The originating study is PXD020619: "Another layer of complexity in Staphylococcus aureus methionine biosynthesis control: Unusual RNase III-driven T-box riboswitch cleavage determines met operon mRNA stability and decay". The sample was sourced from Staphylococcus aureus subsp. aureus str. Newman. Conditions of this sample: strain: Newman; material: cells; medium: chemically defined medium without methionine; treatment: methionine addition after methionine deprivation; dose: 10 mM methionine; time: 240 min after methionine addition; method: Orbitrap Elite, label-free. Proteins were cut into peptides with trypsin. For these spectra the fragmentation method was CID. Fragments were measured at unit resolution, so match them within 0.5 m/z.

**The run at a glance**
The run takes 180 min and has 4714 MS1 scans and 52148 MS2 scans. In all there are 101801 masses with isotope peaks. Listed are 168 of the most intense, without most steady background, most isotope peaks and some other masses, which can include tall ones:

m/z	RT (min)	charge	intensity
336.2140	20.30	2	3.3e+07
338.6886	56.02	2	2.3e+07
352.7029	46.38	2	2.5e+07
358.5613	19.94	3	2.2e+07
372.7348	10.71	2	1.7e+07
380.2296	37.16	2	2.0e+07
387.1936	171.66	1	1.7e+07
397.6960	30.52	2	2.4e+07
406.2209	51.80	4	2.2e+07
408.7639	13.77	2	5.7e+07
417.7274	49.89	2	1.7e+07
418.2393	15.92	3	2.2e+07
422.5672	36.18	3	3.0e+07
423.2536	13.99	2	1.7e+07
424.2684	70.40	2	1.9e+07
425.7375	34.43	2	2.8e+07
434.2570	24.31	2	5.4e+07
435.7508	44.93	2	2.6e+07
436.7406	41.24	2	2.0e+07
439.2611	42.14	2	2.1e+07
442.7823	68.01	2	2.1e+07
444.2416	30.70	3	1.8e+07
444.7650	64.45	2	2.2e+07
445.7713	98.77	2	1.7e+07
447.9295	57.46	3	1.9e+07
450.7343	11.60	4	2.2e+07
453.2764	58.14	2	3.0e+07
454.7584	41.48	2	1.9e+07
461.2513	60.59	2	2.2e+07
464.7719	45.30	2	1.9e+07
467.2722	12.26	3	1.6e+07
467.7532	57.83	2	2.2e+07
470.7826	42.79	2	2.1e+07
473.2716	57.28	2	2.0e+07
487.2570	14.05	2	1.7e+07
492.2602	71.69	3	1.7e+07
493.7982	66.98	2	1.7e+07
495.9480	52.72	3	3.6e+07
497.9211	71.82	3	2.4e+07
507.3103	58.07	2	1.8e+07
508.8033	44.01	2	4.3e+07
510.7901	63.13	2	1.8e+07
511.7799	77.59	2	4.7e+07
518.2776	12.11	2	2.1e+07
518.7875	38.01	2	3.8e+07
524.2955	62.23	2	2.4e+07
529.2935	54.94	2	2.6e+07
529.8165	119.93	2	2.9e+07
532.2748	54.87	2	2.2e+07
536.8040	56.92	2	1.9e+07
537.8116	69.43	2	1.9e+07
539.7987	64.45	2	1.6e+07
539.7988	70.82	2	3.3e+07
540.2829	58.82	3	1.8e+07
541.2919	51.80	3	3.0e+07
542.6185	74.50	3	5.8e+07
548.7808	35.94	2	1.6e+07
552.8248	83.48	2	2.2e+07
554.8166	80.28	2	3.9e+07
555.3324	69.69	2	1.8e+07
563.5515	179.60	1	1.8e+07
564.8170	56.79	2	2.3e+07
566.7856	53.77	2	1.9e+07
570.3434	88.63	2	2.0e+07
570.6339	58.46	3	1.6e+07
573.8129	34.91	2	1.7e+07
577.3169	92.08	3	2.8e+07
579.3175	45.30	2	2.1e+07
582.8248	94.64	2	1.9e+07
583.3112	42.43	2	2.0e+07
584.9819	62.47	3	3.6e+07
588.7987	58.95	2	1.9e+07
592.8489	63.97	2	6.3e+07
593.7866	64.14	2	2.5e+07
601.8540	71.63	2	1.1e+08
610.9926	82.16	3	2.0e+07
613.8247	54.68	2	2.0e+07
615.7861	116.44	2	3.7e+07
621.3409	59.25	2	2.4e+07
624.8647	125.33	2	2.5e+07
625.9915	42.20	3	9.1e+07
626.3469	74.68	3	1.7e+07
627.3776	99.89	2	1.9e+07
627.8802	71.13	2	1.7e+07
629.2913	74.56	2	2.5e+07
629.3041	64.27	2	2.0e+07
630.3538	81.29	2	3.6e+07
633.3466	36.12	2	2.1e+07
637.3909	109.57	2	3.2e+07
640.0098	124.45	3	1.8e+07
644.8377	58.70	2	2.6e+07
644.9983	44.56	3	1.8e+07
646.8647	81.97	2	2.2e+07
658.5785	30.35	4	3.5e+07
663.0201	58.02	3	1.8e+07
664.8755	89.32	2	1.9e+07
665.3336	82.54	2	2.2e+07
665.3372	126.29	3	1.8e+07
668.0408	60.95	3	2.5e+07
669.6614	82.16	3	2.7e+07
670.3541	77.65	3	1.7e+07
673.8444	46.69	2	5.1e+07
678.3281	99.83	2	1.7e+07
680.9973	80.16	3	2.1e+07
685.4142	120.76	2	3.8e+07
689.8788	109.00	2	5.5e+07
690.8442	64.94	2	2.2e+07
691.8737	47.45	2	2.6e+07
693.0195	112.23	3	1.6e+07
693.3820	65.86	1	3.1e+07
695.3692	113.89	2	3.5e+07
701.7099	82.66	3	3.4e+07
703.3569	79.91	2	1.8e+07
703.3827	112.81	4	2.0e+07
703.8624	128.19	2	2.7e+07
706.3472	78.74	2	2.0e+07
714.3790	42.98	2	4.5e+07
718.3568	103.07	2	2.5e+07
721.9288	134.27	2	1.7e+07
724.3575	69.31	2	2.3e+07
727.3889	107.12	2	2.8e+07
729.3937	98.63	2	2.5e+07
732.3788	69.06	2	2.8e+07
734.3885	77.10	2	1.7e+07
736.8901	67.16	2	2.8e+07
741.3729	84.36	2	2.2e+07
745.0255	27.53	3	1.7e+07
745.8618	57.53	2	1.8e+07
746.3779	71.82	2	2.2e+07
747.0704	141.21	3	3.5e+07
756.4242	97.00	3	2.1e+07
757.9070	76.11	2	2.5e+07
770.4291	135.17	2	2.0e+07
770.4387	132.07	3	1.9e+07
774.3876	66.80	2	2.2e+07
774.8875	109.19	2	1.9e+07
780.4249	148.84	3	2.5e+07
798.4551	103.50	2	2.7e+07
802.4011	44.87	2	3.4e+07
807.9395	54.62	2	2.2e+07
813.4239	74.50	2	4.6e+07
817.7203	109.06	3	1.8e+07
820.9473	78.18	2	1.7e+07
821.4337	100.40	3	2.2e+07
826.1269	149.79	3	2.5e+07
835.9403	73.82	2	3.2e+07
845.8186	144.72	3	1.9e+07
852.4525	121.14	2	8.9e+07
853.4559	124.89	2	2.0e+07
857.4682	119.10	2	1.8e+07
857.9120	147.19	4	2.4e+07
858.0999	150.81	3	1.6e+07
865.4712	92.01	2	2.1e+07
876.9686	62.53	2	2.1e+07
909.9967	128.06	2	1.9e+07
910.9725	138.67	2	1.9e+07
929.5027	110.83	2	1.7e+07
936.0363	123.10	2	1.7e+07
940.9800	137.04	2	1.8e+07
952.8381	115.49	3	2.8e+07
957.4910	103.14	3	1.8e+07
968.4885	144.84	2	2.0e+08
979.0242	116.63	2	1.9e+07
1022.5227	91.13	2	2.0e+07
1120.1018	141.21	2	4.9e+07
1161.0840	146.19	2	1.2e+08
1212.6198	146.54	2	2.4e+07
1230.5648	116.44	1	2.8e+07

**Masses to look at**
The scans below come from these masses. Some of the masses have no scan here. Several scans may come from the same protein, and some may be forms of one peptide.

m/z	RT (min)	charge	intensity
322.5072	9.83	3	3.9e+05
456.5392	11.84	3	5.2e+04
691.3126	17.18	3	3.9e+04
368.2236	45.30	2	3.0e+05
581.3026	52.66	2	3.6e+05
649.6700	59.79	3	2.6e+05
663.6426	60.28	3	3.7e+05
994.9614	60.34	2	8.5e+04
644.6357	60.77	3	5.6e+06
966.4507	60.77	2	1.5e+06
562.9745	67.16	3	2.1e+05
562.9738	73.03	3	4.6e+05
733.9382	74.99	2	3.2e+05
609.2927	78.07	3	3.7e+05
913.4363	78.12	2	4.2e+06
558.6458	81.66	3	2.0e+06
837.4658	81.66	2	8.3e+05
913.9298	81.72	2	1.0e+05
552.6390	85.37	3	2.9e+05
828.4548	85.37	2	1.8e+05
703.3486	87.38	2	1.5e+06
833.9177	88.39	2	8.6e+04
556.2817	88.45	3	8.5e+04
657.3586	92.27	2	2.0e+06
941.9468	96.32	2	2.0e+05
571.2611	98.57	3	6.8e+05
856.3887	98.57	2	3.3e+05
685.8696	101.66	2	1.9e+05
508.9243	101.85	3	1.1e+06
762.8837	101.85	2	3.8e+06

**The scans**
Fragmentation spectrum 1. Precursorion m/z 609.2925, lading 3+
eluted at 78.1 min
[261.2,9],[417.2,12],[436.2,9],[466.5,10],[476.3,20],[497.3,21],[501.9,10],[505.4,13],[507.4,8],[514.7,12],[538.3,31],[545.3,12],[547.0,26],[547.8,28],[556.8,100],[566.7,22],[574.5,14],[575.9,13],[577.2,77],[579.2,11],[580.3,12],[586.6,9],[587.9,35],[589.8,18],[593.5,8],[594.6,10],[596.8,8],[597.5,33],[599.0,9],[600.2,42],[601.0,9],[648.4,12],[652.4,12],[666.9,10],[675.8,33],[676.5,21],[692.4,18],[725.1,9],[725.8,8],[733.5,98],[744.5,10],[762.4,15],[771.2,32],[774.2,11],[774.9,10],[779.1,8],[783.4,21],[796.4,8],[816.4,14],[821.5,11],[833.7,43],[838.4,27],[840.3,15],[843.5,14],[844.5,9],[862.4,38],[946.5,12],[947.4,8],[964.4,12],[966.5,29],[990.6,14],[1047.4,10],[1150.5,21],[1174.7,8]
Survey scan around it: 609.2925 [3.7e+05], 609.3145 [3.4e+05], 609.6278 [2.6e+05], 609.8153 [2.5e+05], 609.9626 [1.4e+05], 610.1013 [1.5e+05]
Candidates, best first: {"IFTNTANAMEGVTDDVK": "99%"}
Protein: Catalase (katA, Q99UE2)
Annotated peaks: y5 (577.2) | y6 (676.5) | y8 (862.4) | y9^2 (497.3) | y11^2 (589.8) | y15^2 (783.4) | b2 (261.2) | b6 (648.4) | b7 (762.4) | b8 (833.7) | b8^2 (417.2) | b9 (964.4) | b11 (1150.5) | b11^2 (575.9) | b7-H2O (744.5) | b10-H2O^2 (538.3) | y4 or b4 (476.3) | b13-H2O^2 or y13-H2O^2 (666.9) | y13^2 or b13^2 (675.8) | y7 or b14^2 (733.5)

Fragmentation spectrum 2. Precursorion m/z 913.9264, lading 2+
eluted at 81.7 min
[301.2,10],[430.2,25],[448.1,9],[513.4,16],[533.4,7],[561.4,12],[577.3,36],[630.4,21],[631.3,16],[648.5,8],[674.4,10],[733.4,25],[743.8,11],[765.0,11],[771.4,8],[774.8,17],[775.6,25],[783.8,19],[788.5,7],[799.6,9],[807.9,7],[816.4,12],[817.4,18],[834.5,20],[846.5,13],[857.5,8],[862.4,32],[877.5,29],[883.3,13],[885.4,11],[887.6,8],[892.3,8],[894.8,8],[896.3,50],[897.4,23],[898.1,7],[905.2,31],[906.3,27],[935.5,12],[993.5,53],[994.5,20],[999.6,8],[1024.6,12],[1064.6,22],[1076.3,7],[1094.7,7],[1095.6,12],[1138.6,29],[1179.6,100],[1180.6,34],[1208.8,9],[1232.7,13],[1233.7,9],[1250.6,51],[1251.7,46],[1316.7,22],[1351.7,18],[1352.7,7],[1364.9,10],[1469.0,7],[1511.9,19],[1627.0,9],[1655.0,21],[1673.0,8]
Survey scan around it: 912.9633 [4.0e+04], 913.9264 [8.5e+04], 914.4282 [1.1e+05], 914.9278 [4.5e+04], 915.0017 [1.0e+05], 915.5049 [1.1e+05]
Compared with scan 1, this peptide measures about 0.98 Da heavier. The peaks in common include scan 1's b6, y8 and y15^2.
Candidates, best first: {"IFTNTAN[Deamidated]AMEGVTDDVK": "99%"}
Protein: Catalase (katA, Q99UE2)
Annotated peaks: y7 (733.4) | y8 (862.4) | y9 (993.5) | y10 (1064.6) | y11 (1179.6) | y12 (1250.6) | y15^2 (783.8) | y16^2 (857.5) | b6 (648.5) | b8 (834.5) | b10 (1094.7) | b6-H2O (630.4) | b8-H2O (816.4) | b8-NH3 (817.4) | y5 or b5 (577.3) | y13 or b13 (1351.7) | precursor-H2O^2 (905.2) | y9 isotope (994.5) | y11 isotope (1180.6) | y12 isotope (1251.7)

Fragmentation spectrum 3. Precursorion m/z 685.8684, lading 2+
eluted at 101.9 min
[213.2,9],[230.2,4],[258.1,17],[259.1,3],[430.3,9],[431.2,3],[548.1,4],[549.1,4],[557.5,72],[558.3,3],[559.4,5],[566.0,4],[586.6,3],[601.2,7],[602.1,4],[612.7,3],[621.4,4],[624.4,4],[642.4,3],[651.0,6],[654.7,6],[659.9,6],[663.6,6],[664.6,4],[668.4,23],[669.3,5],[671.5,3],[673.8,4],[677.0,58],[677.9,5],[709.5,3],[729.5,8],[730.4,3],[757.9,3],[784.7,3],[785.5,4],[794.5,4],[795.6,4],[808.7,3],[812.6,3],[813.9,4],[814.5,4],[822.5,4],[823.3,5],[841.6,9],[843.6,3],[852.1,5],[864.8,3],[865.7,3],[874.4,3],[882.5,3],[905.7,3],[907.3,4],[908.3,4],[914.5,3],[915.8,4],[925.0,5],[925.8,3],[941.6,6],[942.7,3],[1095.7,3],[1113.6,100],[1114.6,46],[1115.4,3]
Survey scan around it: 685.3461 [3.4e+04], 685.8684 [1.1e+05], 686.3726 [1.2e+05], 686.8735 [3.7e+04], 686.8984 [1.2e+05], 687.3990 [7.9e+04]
Candidates, best first: {"[Carbamidomethyl]-LSPSSLGLEPWK": "35%"}
Protein: Putative NAD(P)H nitroreductase SAV2523 (SAV2523, Q99RB2), if the peptide is right
Annotated peaks: y3 (430.3) | y4 (559.4) | y6 (729.5) | y10 (1113.6) | y10^2 (557.5) | b2 (258.1) | b6 (642.4) | b8 (812.6) | b9 (941.6) | y10-H2O (1095.7) | b6-H2O (624.4) | b8-H2O (794.5) | a2 (230.2) | precursor-H2O^2 (677.0) | y3 isotope (431.2) | y6 isotope (730.4) | b9 isotope (942.7) | y10 isotope (1114.6)

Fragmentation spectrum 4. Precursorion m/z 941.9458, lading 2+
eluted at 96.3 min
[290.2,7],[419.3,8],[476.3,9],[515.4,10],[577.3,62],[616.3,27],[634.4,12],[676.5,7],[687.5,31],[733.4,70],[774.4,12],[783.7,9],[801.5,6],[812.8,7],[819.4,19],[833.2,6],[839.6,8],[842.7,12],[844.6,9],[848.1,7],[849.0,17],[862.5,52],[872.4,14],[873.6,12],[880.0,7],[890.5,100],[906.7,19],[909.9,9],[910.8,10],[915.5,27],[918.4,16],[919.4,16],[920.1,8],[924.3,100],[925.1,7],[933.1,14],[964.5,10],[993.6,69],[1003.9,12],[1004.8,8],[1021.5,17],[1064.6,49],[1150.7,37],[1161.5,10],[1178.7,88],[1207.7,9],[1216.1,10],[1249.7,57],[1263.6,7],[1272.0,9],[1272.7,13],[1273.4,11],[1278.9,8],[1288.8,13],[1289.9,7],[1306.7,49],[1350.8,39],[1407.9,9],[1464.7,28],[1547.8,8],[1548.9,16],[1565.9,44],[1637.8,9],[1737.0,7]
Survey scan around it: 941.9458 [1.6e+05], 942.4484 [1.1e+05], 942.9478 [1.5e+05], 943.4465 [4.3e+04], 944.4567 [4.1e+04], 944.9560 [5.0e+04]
Relative to scan 1, the neutral mass is about 57.02 Da heavier. Recurring here: scan 1's y5, y6, y8 and y15^2. Shifted by that mass: scan 1's b7 to 819.4, b8 to 890.5, b9 to 1021.5, b11 to 1207.7.
Candidates, best first: {"[Carbamidomethyl]-IFTNTANAMEGVTDDVK": "65%"}
Protein: Catalase (katA, Q99UE2), if the peptide is right
Annotated peaks: y4 (476.3) | y5 (577.3) | y6 (676.5) | y7 (733.4) | y8 (862.5) | y9 (993.6) | y10 (1064.6) | y11 (1178.7) | y12 (1249.7) | y13 (1350.8) | y14 (1464.7) | y15 (1565.9) | y15^2 (783.7) | b3 (419.3) | b5 (634.4) | b7 (819.4) | b8 (890.5) | b9 (1021.5) | b10 (1150.7) | b11 (1207.7) | b12 (1306.7) | b13 (1407.9) | b15 (1637.8) | b16 (1737.0) | y11-NH3 (1161.5) | y15-H2O (1547.8) | y15-H2O^2 (774.4) | y16-H2O^2 (848.1) | b4-H2O (515.4) | b6-H2O (687.5) | b7-H2O (801.5) | a2 (290.2) | b5-H2O or y12-H2O^2 (616.3) | precursor-H2O^2 (933.1)

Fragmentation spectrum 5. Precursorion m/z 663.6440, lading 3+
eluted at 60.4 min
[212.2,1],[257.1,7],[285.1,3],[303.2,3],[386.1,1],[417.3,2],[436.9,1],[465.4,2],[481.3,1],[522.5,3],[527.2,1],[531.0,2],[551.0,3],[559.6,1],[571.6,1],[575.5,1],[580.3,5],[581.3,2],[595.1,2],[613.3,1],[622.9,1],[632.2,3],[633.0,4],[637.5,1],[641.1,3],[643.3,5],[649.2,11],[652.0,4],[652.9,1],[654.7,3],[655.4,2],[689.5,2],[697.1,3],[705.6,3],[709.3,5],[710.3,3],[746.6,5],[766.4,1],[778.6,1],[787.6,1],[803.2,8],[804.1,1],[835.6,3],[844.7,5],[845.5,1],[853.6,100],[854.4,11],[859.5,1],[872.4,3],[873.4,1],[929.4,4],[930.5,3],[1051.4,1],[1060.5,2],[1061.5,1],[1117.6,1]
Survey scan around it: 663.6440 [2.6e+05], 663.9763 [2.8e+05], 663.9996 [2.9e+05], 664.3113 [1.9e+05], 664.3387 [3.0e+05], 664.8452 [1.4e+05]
Candidates, best first: {"[Carbamidomethyl]-KPPFPTDGYGYEYNQR": "45%", "K[Carbamidomethyl]PPFPTDGYGYEYNQR": "20%"}
Protein: Catalase (katA, Q99UE2) (or a close relative), if the peptide is right
Annotated peaks under the best match: y2 (303.2) | y3 (417.3) | y4 (580.3) | y5 (709.3) | y6 (872.4) | y7 (929.4) | y7^2 (465.4) | y10^2 (633.0) | y14^2 (853.6) | b9 (1060.5) | b9^2 (531.0) | b10 (1117.6) | b11^2 (641.1) | b12^2 (705.6) | y2-H2O (285.1) | y4 isotope (581.3) | y5 isotope (710.3) | y6 isotope (873.4) | y7 isotope (930.5) | b9 isotope (1061.5)

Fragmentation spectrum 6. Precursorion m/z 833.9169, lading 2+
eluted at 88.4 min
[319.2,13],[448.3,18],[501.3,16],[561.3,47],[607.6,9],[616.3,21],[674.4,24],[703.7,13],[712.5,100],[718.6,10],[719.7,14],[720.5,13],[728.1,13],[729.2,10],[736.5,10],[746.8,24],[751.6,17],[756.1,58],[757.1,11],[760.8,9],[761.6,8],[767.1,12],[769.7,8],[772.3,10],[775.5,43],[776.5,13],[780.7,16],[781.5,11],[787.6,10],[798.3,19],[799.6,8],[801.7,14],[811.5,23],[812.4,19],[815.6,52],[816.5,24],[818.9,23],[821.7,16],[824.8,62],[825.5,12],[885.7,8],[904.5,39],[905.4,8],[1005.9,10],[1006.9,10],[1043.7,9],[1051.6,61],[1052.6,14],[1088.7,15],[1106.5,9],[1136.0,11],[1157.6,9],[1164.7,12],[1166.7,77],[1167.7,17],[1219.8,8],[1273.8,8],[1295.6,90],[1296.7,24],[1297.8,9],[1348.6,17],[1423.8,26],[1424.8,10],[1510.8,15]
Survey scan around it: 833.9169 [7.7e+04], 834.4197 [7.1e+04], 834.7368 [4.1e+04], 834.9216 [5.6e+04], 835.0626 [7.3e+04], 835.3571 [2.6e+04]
Candidates, best first: {"[Carbamidomethyl]-VSKEDFETILESGR": "85%"}
Protein: Putative NAD(P)H nitroreductase SAV2523 (SAV2523, Q99RB2)
Annotated peaks: y3 (319.2) | y4 (448.3) | y5 (561.3) | y6 (674.4) | y7 (775.5) | y8 (904.5) | y9 (1051.6) | y10 (1166.7) | y11 (1295.6) | y12 (1423.8) | y12^2 (712.5) | y13 (1510.8) | y13^2 (756.1) | b4 (501.3) | b5 (616.3) | b9 (1106.5) | b10 (1219.8) | b11 (1348.6) | precursor-H2O^2 (824.8) | y7 isotope (776.5) | y8 isotope (905.4) | y9 isotope (1052.6) | y10 isotope (1167.7) | y11 isotope (1296.7) | y12 isotope (1424.8)

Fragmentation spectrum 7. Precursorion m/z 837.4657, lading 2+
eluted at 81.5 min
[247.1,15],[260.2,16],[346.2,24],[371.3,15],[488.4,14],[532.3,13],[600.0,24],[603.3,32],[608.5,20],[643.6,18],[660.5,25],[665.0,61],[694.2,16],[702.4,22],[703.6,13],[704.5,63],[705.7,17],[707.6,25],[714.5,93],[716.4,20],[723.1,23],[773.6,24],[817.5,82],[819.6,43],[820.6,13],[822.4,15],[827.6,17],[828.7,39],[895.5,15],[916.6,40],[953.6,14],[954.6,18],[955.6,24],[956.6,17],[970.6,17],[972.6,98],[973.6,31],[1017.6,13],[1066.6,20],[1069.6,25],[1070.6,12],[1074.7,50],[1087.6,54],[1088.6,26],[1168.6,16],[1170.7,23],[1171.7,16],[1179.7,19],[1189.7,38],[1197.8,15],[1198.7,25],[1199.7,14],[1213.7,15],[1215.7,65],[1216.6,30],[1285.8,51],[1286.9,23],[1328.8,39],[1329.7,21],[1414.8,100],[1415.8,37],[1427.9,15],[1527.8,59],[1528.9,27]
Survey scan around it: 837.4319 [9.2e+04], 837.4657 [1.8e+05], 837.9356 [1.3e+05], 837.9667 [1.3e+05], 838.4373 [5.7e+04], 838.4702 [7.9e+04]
Candidates, best first: {"FVVIQDQALRDELK": "99%"}
Protein: Putative NAD(P)H nitroreductase SAV2523 (SAV2523, Q99RB2)
Annotated peaks: y2 (260.2) | y5 (660.5) | y6 (773.6) | y8 (972.6) | y9 (1087.6) | y10 (1215.7) | y10^2 (608.5) | y11 (1328.8) | y11^2 (665.0) | y12 (1427.9) | y12^2 (714.5) | b2 (247.1) | b3 (346.2) | b6 (702.4) | b10 (1170.7) | b11 (1285.8) | b11^2 (643.6) | b12 (1414.8) | b13 (1527.8) | y3-H2O (371.3) | y8-H2O (954.6) | y8-NH3 (955.6) | y9-H2O (1069.6) | precursor-H2O^2 (828.7) | b6 isotope (703.6) | y8-NH3 isotope (956.6) | y8 isotope (973.6) | y9 isotope (1088.6) | b10 isotope (1171.7) | y10 isotope (1216.6) | b11 isotope (1286.9) | y11 isotope (1329.7) | b12 isotope (1415.8) | b13 isotope (1528.9)

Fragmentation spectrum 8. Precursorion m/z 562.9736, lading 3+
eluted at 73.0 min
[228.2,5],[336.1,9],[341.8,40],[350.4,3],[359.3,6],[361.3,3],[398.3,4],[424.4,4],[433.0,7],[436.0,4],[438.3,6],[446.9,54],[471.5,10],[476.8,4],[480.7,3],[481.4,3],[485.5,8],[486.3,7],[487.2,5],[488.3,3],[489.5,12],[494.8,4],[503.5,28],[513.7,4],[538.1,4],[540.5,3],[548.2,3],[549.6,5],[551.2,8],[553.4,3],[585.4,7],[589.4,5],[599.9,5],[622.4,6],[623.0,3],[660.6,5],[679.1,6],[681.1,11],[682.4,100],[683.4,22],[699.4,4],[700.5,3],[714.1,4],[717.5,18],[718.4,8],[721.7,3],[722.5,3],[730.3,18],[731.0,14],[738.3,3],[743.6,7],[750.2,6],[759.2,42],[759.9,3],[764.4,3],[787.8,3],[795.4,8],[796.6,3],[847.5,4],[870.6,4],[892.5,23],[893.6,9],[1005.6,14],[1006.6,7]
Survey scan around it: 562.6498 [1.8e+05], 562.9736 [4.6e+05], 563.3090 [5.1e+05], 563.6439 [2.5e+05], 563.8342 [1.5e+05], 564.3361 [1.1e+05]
Candidates, best first: none found

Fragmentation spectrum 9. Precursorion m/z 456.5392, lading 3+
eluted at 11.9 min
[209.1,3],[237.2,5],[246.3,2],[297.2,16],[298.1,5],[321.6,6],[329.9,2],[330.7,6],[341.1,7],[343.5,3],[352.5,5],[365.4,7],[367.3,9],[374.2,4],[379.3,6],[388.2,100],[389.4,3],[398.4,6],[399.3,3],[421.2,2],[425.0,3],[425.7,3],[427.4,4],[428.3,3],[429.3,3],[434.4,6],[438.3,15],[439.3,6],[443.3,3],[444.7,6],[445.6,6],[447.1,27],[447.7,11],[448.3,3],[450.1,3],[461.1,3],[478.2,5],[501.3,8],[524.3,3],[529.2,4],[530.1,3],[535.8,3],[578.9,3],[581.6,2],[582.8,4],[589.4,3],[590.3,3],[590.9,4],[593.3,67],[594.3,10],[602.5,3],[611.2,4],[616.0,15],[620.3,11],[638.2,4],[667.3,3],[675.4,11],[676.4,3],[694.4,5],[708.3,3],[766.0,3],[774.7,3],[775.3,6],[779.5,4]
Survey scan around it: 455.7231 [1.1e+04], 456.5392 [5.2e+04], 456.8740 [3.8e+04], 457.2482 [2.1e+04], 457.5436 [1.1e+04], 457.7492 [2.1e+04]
Candidates, best first: {"HC[Carbamidomethyl]YKADPEYGK": "99%"}
Protein: Catalase (katA, Q99UE2)
Annotated peaks: y3 (367.3) | y5 (593.3) | y5^2 (297.2) | y6 (708.3) | y7 (779.5) | y10^2 (616.0) | b3 (461.1) | b6 (775.3) | b6^2 (388.2) | b8^2 (501.3) | y5 isotope (594.3)

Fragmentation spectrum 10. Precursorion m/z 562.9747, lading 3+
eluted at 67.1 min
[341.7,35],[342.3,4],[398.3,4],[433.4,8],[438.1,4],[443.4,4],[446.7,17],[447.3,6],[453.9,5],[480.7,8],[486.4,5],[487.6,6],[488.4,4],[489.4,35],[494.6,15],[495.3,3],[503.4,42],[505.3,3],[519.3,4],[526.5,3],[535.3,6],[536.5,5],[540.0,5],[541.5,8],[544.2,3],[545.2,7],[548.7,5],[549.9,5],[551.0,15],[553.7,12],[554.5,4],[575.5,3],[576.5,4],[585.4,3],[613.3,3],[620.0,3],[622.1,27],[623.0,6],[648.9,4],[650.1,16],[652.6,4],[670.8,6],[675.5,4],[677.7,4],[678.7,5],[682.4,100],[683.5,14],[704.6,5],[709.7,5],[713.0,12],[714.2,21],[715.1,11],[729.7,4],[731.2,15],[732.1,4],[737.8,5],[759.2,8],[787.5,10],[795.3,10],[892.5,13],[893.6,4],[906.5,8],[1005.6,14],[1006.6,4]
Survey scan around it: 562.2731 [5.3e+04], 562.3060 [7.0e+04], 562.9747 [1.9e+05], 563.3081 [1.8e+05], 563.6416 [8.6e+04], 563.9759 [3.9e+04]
Candidates, best first: {"LGVNH[Carbamidomethyl]WQIPVNQPK": "65%", "[Carbamidomethyl]-LGVNHWQIPVNQPK": "5%"}
Protein: Catalase (katA, Q99UE2) (or a close relative), if the peptide is right
Annotated peaks under the best match: y4 (486.4) | y5 (585.4) | y6 (682.4) | y6^2 (341.7) | y7 (795.3) | y7^2 (398.3) | y12^2 (759.2) | y13^2 (787.5) | b7 (892.5) | b7^2 (446.7) | b8 (1005.6) | b8^2 (503.4) | y6 isotope (683.5) | b7 isotope (893.6) | b8 isotope (1006.6)

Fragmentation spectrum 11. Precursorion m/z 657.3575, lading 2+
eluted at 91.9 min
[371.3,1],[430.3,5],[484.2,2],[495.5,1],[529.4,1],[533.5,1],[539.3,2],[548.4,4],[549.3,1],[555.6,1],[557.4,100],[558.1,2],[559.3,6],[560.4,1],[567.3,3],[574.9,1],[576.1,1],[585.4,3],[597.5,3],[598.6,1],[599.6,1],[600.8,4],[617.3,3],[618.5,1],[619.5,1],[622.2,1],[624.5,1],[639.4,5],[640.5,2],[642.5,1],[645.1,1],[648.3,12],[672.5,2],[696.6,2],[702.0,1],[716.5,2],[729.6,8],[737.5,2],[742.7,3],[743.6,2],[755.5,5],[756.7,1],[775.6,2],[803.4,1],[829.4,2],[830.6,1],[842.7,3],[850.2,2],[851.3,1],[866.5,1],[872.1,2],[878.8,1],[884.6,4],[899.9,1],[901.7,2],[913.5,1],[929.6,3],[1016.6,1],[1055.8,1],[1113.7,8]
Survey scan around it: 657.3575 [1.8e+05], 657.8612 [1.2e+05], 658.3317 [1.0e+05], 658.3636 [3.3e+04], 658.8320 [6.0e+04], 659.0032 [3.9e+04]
Candidates, best first: {"LSPSSLGLEPWK": "99%"}
Protein: Putative NAD(P)H nitroreductase SAV2523 (SAV2523, Q99RB2)
Annotated peaks: y3 (430.3) | y4 (559.3) | y5 (672.5) | y6 (729.6) | y8 (929.6) | y10 (1113.7) | y10^2 (557.4) | b6 (585.4) | b8 (755.5) | b9 (884.6) | y10-H2O^2 (548.4) | b6-H2O (567.3) | precursor-H2O^2 (648.3) | y4 isotope (560.4)

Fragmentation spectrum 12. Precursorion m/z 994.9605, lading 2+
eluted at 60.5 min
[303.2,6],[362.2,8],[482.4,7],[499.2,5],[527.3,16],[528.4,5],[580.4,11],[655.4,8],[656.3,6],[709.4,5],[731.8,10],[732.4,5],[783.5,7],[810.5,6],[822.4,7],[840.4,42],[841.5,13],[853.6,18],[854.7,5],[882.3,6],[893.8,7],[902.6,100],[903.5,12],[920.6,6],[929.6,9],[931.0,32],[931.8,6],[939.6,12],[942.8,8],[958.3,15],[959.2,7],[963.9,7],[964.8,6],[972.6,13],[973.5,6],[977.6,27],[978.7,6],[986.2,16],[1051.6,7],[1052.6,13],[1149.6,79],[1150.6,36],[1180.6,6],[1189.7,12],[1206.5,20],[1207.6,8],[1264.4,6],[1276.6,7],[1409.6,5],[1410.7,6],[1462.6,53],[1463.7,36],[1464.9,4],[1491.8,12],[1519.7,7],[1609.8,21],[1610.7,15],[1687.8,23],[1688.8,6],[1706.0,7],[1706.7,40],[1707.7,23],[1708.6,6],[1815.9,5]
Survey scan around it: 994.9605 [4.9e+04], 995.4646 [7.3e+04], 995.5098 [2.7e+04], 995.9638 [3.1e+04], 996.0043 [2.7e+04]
Candidates, best first: {"[Carbamidomethyl]-KPPFPTDGYGYEYNQR": "45%", "K[Carbamidomethyl]PPFPTDGYGYEYNQR": "25%"}
Protein: Catalase (katA, Q99UE2) (or a close relative), if the peptide is right
Annotated peaks under the best match: y2 (303.2) | y4 (580.4) | y5 (709.4) | y7 (929.6) | y9 (1149.6) | y10 (1264.4) | y12 (1462.6) | y12^2 (731.8) | y13 (1609.8) | y14 (1706.7) | y15^2 (902.6) | b4 (527.3) | b7 (840.4) | b12 (1409.6) | b3-H2O (362.2) | b7-H2O (822.4) | a4 (499.2) | precursor-H2O^2 (986.2) | b4 isotope (528.4) | b7 isotope (841.5) | y9 isotope (1150.6) | y12 isotope (1463.7) | y13 isotope (1610.7) | y14 isotope (1707.7)

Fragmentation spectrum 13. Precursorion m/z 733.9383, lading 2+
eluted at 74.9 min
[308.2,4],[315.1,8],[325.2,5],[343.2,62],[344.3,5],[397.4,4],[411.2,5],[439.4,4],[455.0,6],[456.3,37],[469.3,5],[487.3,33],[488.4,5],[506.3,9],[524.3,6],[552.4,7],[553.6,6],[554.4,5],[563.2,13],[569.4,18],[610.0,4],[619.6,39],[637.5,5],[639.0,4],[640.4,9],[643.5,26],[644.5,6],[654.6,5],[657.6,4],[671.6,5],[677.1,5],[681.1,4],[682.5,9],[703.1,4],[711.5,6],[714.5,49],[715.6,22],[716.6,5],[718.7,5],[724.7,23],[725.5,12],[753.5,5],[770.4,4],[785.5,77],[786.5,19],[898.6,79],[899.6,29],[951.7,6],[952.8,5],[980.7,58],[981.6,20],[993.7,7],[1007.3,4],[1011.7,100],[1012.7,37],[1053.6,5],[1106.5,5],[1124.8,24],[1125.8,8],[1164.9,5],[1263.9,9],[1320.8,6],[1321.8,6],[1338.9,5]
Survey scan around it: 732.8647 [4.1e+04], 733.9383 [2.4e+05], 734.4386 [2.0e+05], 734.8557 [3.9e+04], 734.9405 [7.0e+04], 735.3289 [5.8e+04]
Candidates, best first: {"NDLIILAARPSVGK": "99%"}
Protein: Replicative DNA helicase (dnaB, A0A0H3K9T5)
Annotated peaks: y5 (487.3) | y6 (643.5) | y7 (714.5) | y8 (785.5) | y9 (898.6) | y10 (1011.7) | y10^2 (506.3) | y11 (1124.8) | y11^2 (563.2) | y12^2 (619.6) | y13^2 (677.1) | b3 (343.2) | b4 (456.3) | b5 (569.4) | b6 (682.5) | b7 (753.5) | b9 (980.7) | b12 (1263.9) | b13 (1320.8) | y5-H2O (469.3) | y10-H2O (993.7) | b3-H2O (325.2) | b4-NH3 (439.4) | b5-NH3 (552.4) | a3 (315.1) | a6 (654.6) | y5 isotope (488.4) | y6 isotope (644.5) | y7 isotope (715.6) | y8 isotope (786.5) | y9 isotope (899.6) | b9 isotope (981.6) | y10 isotope (1012.7) | y11 isotope (1125.8) | b13 isotope (1321.8)

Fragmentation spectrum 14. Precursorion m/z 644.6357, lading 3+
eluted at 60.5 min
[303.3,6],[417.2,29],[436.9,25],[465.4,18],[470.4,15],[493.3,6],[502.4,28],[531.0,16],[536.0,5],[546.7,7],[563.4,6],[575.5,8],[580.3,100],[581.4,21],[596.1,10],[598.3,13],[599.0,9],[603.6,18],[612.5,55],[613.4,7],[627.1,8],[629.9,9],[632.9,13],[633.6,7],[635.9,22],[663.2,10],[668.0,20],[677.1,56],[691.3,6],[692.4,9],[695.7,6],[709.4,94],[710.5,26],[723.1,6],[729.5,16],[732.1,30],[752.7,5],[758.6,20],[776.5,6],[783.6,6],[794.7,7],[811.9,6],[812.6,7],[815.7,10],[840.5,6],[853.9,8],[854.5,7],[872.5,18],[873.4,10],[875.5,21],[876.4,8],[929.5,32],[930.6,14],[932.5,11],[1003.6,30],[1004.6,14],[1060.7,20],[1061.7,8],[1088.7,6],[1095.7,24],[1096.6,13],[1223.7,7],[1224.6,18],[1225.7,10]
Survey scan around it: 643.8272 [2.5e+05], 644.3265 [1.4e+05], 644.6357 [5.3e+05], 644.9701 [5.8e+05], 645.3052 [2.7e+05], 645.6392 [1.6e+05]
Candidates, best first: {"KPPFPTDGYGYEYNQR": "99%"}
Protein: Catalase (katA, Q99UE2) (or a close relative)
Annotated peaks: y2 (303.3) | y3 (417.2) | y4 (580.3) | y5 (709.4) | y6 (872.5) | y6^2 (436.9) | y7 (929.5) | y7^2 (465.4) | y8^2 (546.7) | y9^2 (575.5) | y10^2 (632.9) | y12^2 (732.1) | y14^2 (853.9) | b4 (470.4) | b7 (783.6) | b8 (840.5) | b9 (1003.6) | b9^2 (502.4) | b10 (1060.7) | b10^2 (531.0) | b11 (1223.7) | b11^2 (612.5) | b12^2 (677.1) | b13^2 (758.6) | b14^2 (815.7) | y4-NH3 (563.4) | y5-H2O (691.3) | y5-NH3 (692.4) | y12-H2O^2 (723.1) | b9-H2O^2 (493.3) | b11-H2O^2 (603.6) | b12-H2O^2 (668.0) | y4 isotope (581.4) | y5 isotope (710.5) | y6 isotope (873.4) | y7 isotope (930.6) | b9 isotope (1004.6) | b10 isotope (1061.7)

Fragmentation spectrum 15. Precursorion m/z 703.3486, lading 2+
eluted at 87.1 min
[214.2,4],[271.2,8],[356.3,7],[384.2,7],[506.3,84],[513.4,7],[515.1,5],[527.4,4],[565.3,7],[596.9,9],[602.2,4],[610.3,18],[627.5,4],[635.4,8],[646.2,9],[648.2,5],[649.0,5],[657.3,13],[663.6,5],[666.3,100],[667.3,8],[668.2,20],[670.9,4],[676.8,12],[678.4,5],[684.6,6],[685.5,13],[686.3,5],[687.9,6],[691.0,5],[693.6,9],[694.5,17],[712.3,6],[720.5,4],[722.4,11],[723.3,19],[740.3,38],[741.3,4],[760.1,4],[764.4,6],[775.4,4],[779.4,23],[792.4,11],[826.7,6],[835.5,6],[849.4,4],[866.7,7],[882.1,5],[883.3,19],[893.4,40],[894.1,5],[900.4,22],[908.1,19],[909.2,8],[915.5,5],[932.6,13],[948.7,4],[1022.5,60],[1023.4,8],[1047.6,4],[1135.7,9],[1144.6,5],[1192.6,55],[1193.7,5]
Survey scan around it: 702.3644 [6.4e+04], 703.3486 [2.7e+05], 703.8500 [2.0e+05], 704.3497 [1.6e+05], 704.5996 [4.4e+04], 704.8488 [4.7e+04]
Candidates, best first: {"[Carbamidomethyl]-GVGIENIC[Carbamidomethyl]PFSR": "75%"}
Protein: Catalase (katA, Q99UE2) (or a close relative), if the peptide is right
Annotated peaks: y4 (506.3) | y5 (666.3) | y6 (779.4) | y7 (893.4) | y8 (1022.5) | y9 (1135.7) | y10 (1192.6) | y10^2 (596.9) | y11^2 (646.2) | b2 (214.2) | b3 (271.2) | b4 (384.2) | b5 (513.4) | b7 (740.3) | b8 (900.4) | b10 (1144.6) | b6-NH3 (610.3) | b7-H2O (722.4) | b7-NH3 (723.3) | b8-NH3 (883.3) | a4 (356.3) | precursor-H2O^2 (694.5) | y5 isotope (667.3) | b7 isotope (741.3) | y8 isotope (1023.4) | y10 isotope (1193.7)

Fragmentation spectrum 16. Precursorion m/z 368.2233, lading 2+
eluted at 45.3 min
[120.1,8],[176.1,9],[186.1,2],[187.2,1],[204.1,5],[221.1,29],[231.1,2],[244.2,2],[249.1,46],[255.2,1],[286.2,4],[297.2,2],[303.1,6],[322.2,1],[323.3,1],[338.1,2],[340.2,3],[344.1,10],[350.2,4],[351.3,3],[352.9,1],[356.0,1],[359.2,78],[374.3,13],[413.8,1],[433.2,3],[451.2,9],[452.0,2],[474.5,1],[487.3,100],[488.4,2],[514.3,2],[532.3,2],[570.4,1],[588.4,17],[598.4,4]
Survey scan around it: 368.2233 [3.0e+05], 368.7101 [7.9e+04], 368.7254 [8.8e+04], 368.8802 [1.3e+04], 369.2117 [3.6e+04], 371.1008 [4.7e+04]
Candidates, best first: {"FTIAVGK": "99%"}
Protein: Replicative DNA helicase (dnaB, A0A0H3K9T5)
Annotated peaks: y2 (204.1) | y3 (303.1) | y4 (374.3) | y5 (487.3) | y5^2 (244.2) | y6 (588.4) | b2 (249.1) | b4 (433.2) | b5 (532.3) | y3-NH3 (286.2) | b2-H2O (231.1) | b3-H2O (344.1) | b5-H2O (514.3) | a2 (221.1) | precursor-H2O^2 (359.2) | y5 isotope (488.4)

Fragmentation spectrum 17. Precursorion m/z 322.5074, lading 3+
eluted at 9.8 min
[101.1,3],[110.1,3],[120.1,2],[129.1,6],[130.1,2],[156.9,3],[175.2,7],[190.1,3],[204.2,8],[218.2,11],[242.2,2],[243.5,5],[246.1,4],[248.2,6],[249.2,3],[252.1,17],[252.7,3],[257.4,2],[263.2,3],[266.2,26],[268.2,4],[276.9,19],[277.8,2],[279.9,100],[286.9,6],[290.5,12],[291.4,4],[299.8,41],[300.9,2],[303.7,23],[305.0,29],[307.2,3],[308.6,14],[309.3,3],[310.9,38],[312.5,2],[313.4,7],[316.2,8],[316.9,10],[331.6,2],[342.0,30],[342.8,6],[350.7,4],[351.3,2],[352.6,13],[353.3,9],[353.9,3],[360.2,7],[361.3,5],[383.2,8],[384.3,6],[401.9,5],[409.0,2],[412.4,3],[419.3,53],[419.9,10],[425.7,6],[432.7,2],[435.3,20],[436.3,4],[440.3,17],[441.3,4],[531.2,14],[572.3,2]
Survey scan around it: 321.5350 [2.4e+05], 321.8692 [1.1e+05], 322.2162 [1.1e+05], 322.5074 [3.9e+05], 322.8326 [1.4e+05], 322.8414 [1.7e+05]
Candidates, best first: {"GAHQHIFR": "98%"}
Protein: Replicative DNA helicase (dnaB, A0A0H3K9T5)
Annotated peaks: y1 (175.2) | y3 (435.3) | y3^2 (218.2) | y4 (572.3) | y6^2 (419.3) | y6^3 (279.9) | y7^3 (303.7) | b2 (129.1) | b5 (531.2) | a2 (101.1) | b3 or b5^2 (266.2) | imm(H) (110.1) | imm(F) (120.1) | y3 isotope (436.3)

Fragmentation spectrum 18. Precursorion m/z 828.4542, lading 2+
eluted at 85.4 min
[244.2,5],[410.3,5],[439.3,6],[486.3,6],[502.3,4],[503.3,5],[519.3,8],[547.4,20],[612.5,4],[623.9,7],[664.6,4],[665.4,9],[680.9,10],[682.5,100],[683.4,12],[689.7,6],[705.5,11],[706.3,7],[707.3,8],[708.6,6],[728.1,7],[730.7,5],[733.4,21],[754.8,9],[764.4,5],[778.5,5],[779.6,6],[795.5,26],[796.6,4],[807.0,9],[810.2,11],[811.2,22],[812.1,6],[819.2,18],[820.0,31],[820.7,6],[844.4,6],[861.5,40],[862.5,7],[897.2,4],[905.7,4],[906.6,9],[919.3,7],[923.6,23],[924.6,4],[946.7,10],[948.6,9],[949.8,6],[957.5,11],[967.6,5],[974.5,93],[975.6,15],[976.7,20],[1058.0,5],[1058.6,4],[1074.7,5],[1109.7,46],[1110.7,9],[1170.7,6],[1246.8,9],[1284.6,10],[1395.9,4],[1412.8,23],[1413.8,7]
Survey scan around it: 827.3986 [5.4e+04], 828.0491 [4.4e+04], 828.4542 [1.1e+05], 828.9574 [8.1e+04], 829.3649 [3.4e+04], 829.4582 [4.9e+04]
Candidates, best first: {"[Delta:H(2)C(2)]-LGVNHWQIPVNQPK": "85%"}
Protein: Catalase (katA, Q99UE2) (or a close relative)
Annotated peaks: y2 (244.2) | y4 (486.3) | y6 (682.5) | y7 (795.5) | y8 (923.6) | y9 (1109.7) | y10 (1246.8) | y10^2 (623.9) | y11^2 (680.9) | b4 (410.3) | b5 (547.4) | b6 (733.4) | b7 (861.5) | b8 (974.5) | b10 (1170.7) | b11 (1284.6) | b12 (1412.8) | y6-NH3 (665.4) | y7-NH3 (778.5) | y8-NH3 (906.6) | b7-NH3 (844.4) | b8-NH3 (957.5) | b12-NH3 (1395.9) | a5 (519.3) | a6 (705.5) | y6 isotope (683.4) | y7 isotope (796.6) | b7 isotope (862.5) | y8 isotope (924.6) | b8 isotope (975.6) | y9 isotope (1110.7) | b12 isotope (1413.8)

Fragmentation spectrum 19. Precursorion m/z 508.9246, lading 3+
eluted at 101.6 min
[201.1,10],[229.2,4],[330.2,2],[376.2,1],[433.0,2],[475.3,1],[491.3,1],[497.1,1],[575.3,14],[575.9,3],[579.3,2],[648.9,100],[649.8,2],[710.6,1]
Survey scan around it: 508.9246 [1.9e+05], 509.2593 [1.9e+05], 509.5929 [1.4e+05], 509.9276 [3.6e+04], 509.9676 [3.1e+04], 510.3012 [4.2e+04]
Candidates, best first: {"DLFEAIEKGDYPK": "90%"}
Protein: Catalase (katA, Q99UE2) (or a close relative)
Annotated peaks: y10^2 (575.3) | y11^2 (648.9) | b2 (229.2) | a2 (201.1)

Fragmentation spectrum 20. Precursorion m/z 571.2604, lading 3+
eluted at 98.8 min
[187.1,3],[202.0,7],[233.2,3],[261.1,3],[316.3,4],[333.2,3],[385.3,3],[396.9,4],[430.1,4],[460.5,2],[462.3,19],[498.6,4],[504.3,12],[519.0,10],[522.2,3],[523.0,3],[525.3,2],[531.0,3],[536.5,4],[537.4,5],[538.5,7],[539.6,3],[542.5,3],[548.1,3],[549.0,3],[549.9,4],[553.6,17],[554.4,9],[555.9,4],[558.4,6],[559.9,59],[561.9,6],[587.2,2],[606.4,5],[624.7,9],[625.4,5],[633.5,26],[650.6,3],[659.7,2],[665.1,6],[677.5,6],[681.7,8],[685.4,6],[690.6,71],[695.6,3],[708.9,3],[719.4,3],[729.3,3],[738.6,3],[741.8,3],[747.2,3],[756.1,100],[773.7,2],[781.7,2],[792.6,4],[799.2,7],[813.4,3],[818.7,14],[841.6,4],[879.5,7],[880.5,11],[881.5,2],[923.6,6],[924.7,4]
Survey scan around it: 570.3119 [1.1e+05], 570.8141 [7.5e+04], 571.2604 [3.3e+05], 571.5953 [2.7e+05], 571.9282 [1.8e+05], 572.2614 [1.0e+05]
Candidates, best first: {"SNMNQTIMDAFHFR": "99%"}
Protein: Putative NAD(P)H nitroreductase SAV2523 (SAV2523, Q99RB2)
Annotated peaks: y4 (606.4) | y5 (677.5) | y6 (792.6) | y7 (923.6) | y7^2 (462.3) | y8^2 (519.0) | y10^2 (633.5) | y11^2 (690.6) | y12^2 (756.1) | y12^3 (504.3) | b3 (333.2) | b10^2 (553.6) | y10-H2O^2 (624.7) | y7 isotope (924.7)

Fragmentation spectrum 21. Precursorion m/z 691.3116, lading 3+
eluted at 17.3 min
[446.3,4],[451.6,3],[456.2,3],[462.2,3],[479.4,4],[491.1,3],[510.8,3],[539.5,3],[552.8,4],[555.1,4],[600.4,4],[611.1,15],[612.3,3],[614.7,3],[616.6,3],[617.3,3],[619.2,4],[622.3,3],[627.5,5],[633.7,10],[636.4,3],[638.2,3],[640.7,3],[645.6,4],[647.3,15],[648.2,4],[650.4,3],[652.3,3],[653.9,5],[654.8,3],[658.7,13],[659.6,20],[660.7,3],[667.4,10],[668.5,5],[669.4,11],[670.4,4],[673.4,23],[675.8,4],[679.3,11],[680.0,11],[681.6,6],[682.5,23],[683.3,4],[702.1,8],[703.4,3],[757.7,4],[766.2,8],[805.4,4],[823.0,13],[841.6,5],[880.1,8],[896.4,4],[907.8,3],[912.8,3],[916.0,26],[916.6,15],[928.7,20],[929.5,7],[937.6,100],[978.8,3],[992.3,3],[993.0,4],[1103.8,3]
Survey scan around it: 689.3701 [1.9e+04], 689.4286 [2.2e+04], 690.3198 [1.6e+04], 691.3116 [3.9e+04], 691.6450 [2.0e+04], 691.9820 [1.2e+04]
Candidates, best first: {"VVDNNQGGGTHYYPNN[Deamidated]HGK": "75%", "VVDNNQGGGTHYYPN[Deamidated]NHGK": "15%"}
Protein: Catalase (katA, Q99UE2) (or a close relative)
Annotated peaks under the best match: y4 (456.2) | y6 (667.4) | y12^2 (673.4) | y15^2 (823.0) | y17^2 (937.6) | y18^3 (658.7) | y6 isotope (668.5)

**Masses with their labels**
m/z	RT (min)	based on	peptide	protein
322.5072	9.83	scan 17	GAHQHIFR	dnaB
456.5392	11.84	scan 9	HC[Carbamidomethyl]YKADPEYGK	katA
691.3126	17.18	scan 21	VVDNNQGGGTHYYPNN[Deamidated]HGK (site uncertain)	katA (or a close relative)
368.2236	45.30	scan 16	FTIAVGK	dnaB
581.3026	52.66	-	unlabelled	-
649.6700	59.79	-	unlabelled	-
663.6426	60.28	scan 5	[Carbamidomethyl]-KPPFPTDGYGYEYNQR (only a guess)	katA (or a close relative), if the peptide is right
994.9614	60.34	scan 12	[Carbamidomethyl]-KPPFPTDGYGYEYNQR (only a guess)	katA (or a close relative), if the peptide is right
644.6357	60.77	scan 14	KPPFPTDGYGYEYNQR	katA (or a close relative)
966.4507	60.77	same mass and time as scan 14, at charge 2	KPPFPTDGYGYEYNQR	katA (or a close relative)
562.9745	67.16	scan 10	LGVNH[Carbamidomethyl]WQIPVNQPK (uncertain)	katA (or a close relative), if the peptide is right
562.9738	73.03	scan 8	unlabelled	-
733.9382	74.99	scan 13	NDLIILAARPSVGK	dnaB
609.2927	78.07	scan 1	IFTNTANAMEGVTDDVK	katA
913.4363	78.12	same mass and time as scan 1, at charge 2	IFTNTANAMEGVTDDVK	katA
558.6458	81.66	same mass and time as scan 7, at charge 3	FVVIQDQALRDELK	SAV2523
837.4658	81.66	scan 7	FVVIQDQALRDELK	SAV2523
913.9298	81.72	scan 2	IFTNTAN[Deamidated]AMEGVTDDVK	katA
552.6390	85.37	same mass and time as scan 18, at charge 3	[Delta:H(2)C(2)]-LGVNHWQIPVNQPK	katA (or a close relative)
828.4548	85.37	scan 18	[Delta:H(2)C(2)]-LGVNHWQIPVNQPK	katA (or a close relative)
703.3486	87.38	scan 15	[Carbamidomethyl]-GVGIENIC[Carbamidomethyl]PFSR (uncertain)	katA (or a close relative), if the peptide is right
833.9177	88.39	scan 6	[Carbamidomethyl]-VSKEDFETILESGR	SAV2523
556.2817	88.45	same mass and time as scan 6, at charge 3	[Carbamidomethyl]-VSKEDFETILESGR	SAV2523
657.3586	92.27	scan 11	LSPSSLGLEPWK	SAV2523
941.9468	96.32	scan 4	[Carbamidomethyl]-IFTNTANAMEGVTDDVK (uncertain)	katA, if the peptide is right
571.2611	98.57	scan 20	SNMNQTIMDAFHFR	SAV2523
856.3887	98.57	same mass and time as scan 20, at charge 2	SNMNQTIMDAFHFR	SAV2523
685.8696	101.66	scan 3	[Carbamidomethyl]-LSPSSLGLEPWK (only a guess)	SAV2523, if the peptide is right
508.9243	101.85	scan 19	DLFEAIEKGDYPK	katA (or a close relative)
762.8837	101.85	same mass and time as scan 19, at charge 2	DLFEAIEKGDYPK	katA (or a close relative)

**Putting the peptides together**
- Scans 1, 2, 9, 14, 18, 19 and 21: 6 peptides of Catalase (katA, Q99UE2). These scans cover residues 245-257, 347-360, 378-396, 405-420, 445-461 and 467-477 of its 505 residues. 4 of the peptides could also come from a close relative. Scans 4, 5, 10, 12 and 15 may belong here too.
- Scans 6, 7, 11 and 20: 4 peptides of Putative NAD(P)H nitroreductase SAV2523 (SAV2523, Q99RB2). These scans cover residues 2-15 and 27-66 of its 223 residues. Scan 3 may belong here too.
- Scans 13, 16 and 17: 3 peptides of Replicative DNA helicase (dnaB, A0A0H3K9T5). These scans cover residues 46-53, 203-216 and 277-283 of its 466 residues.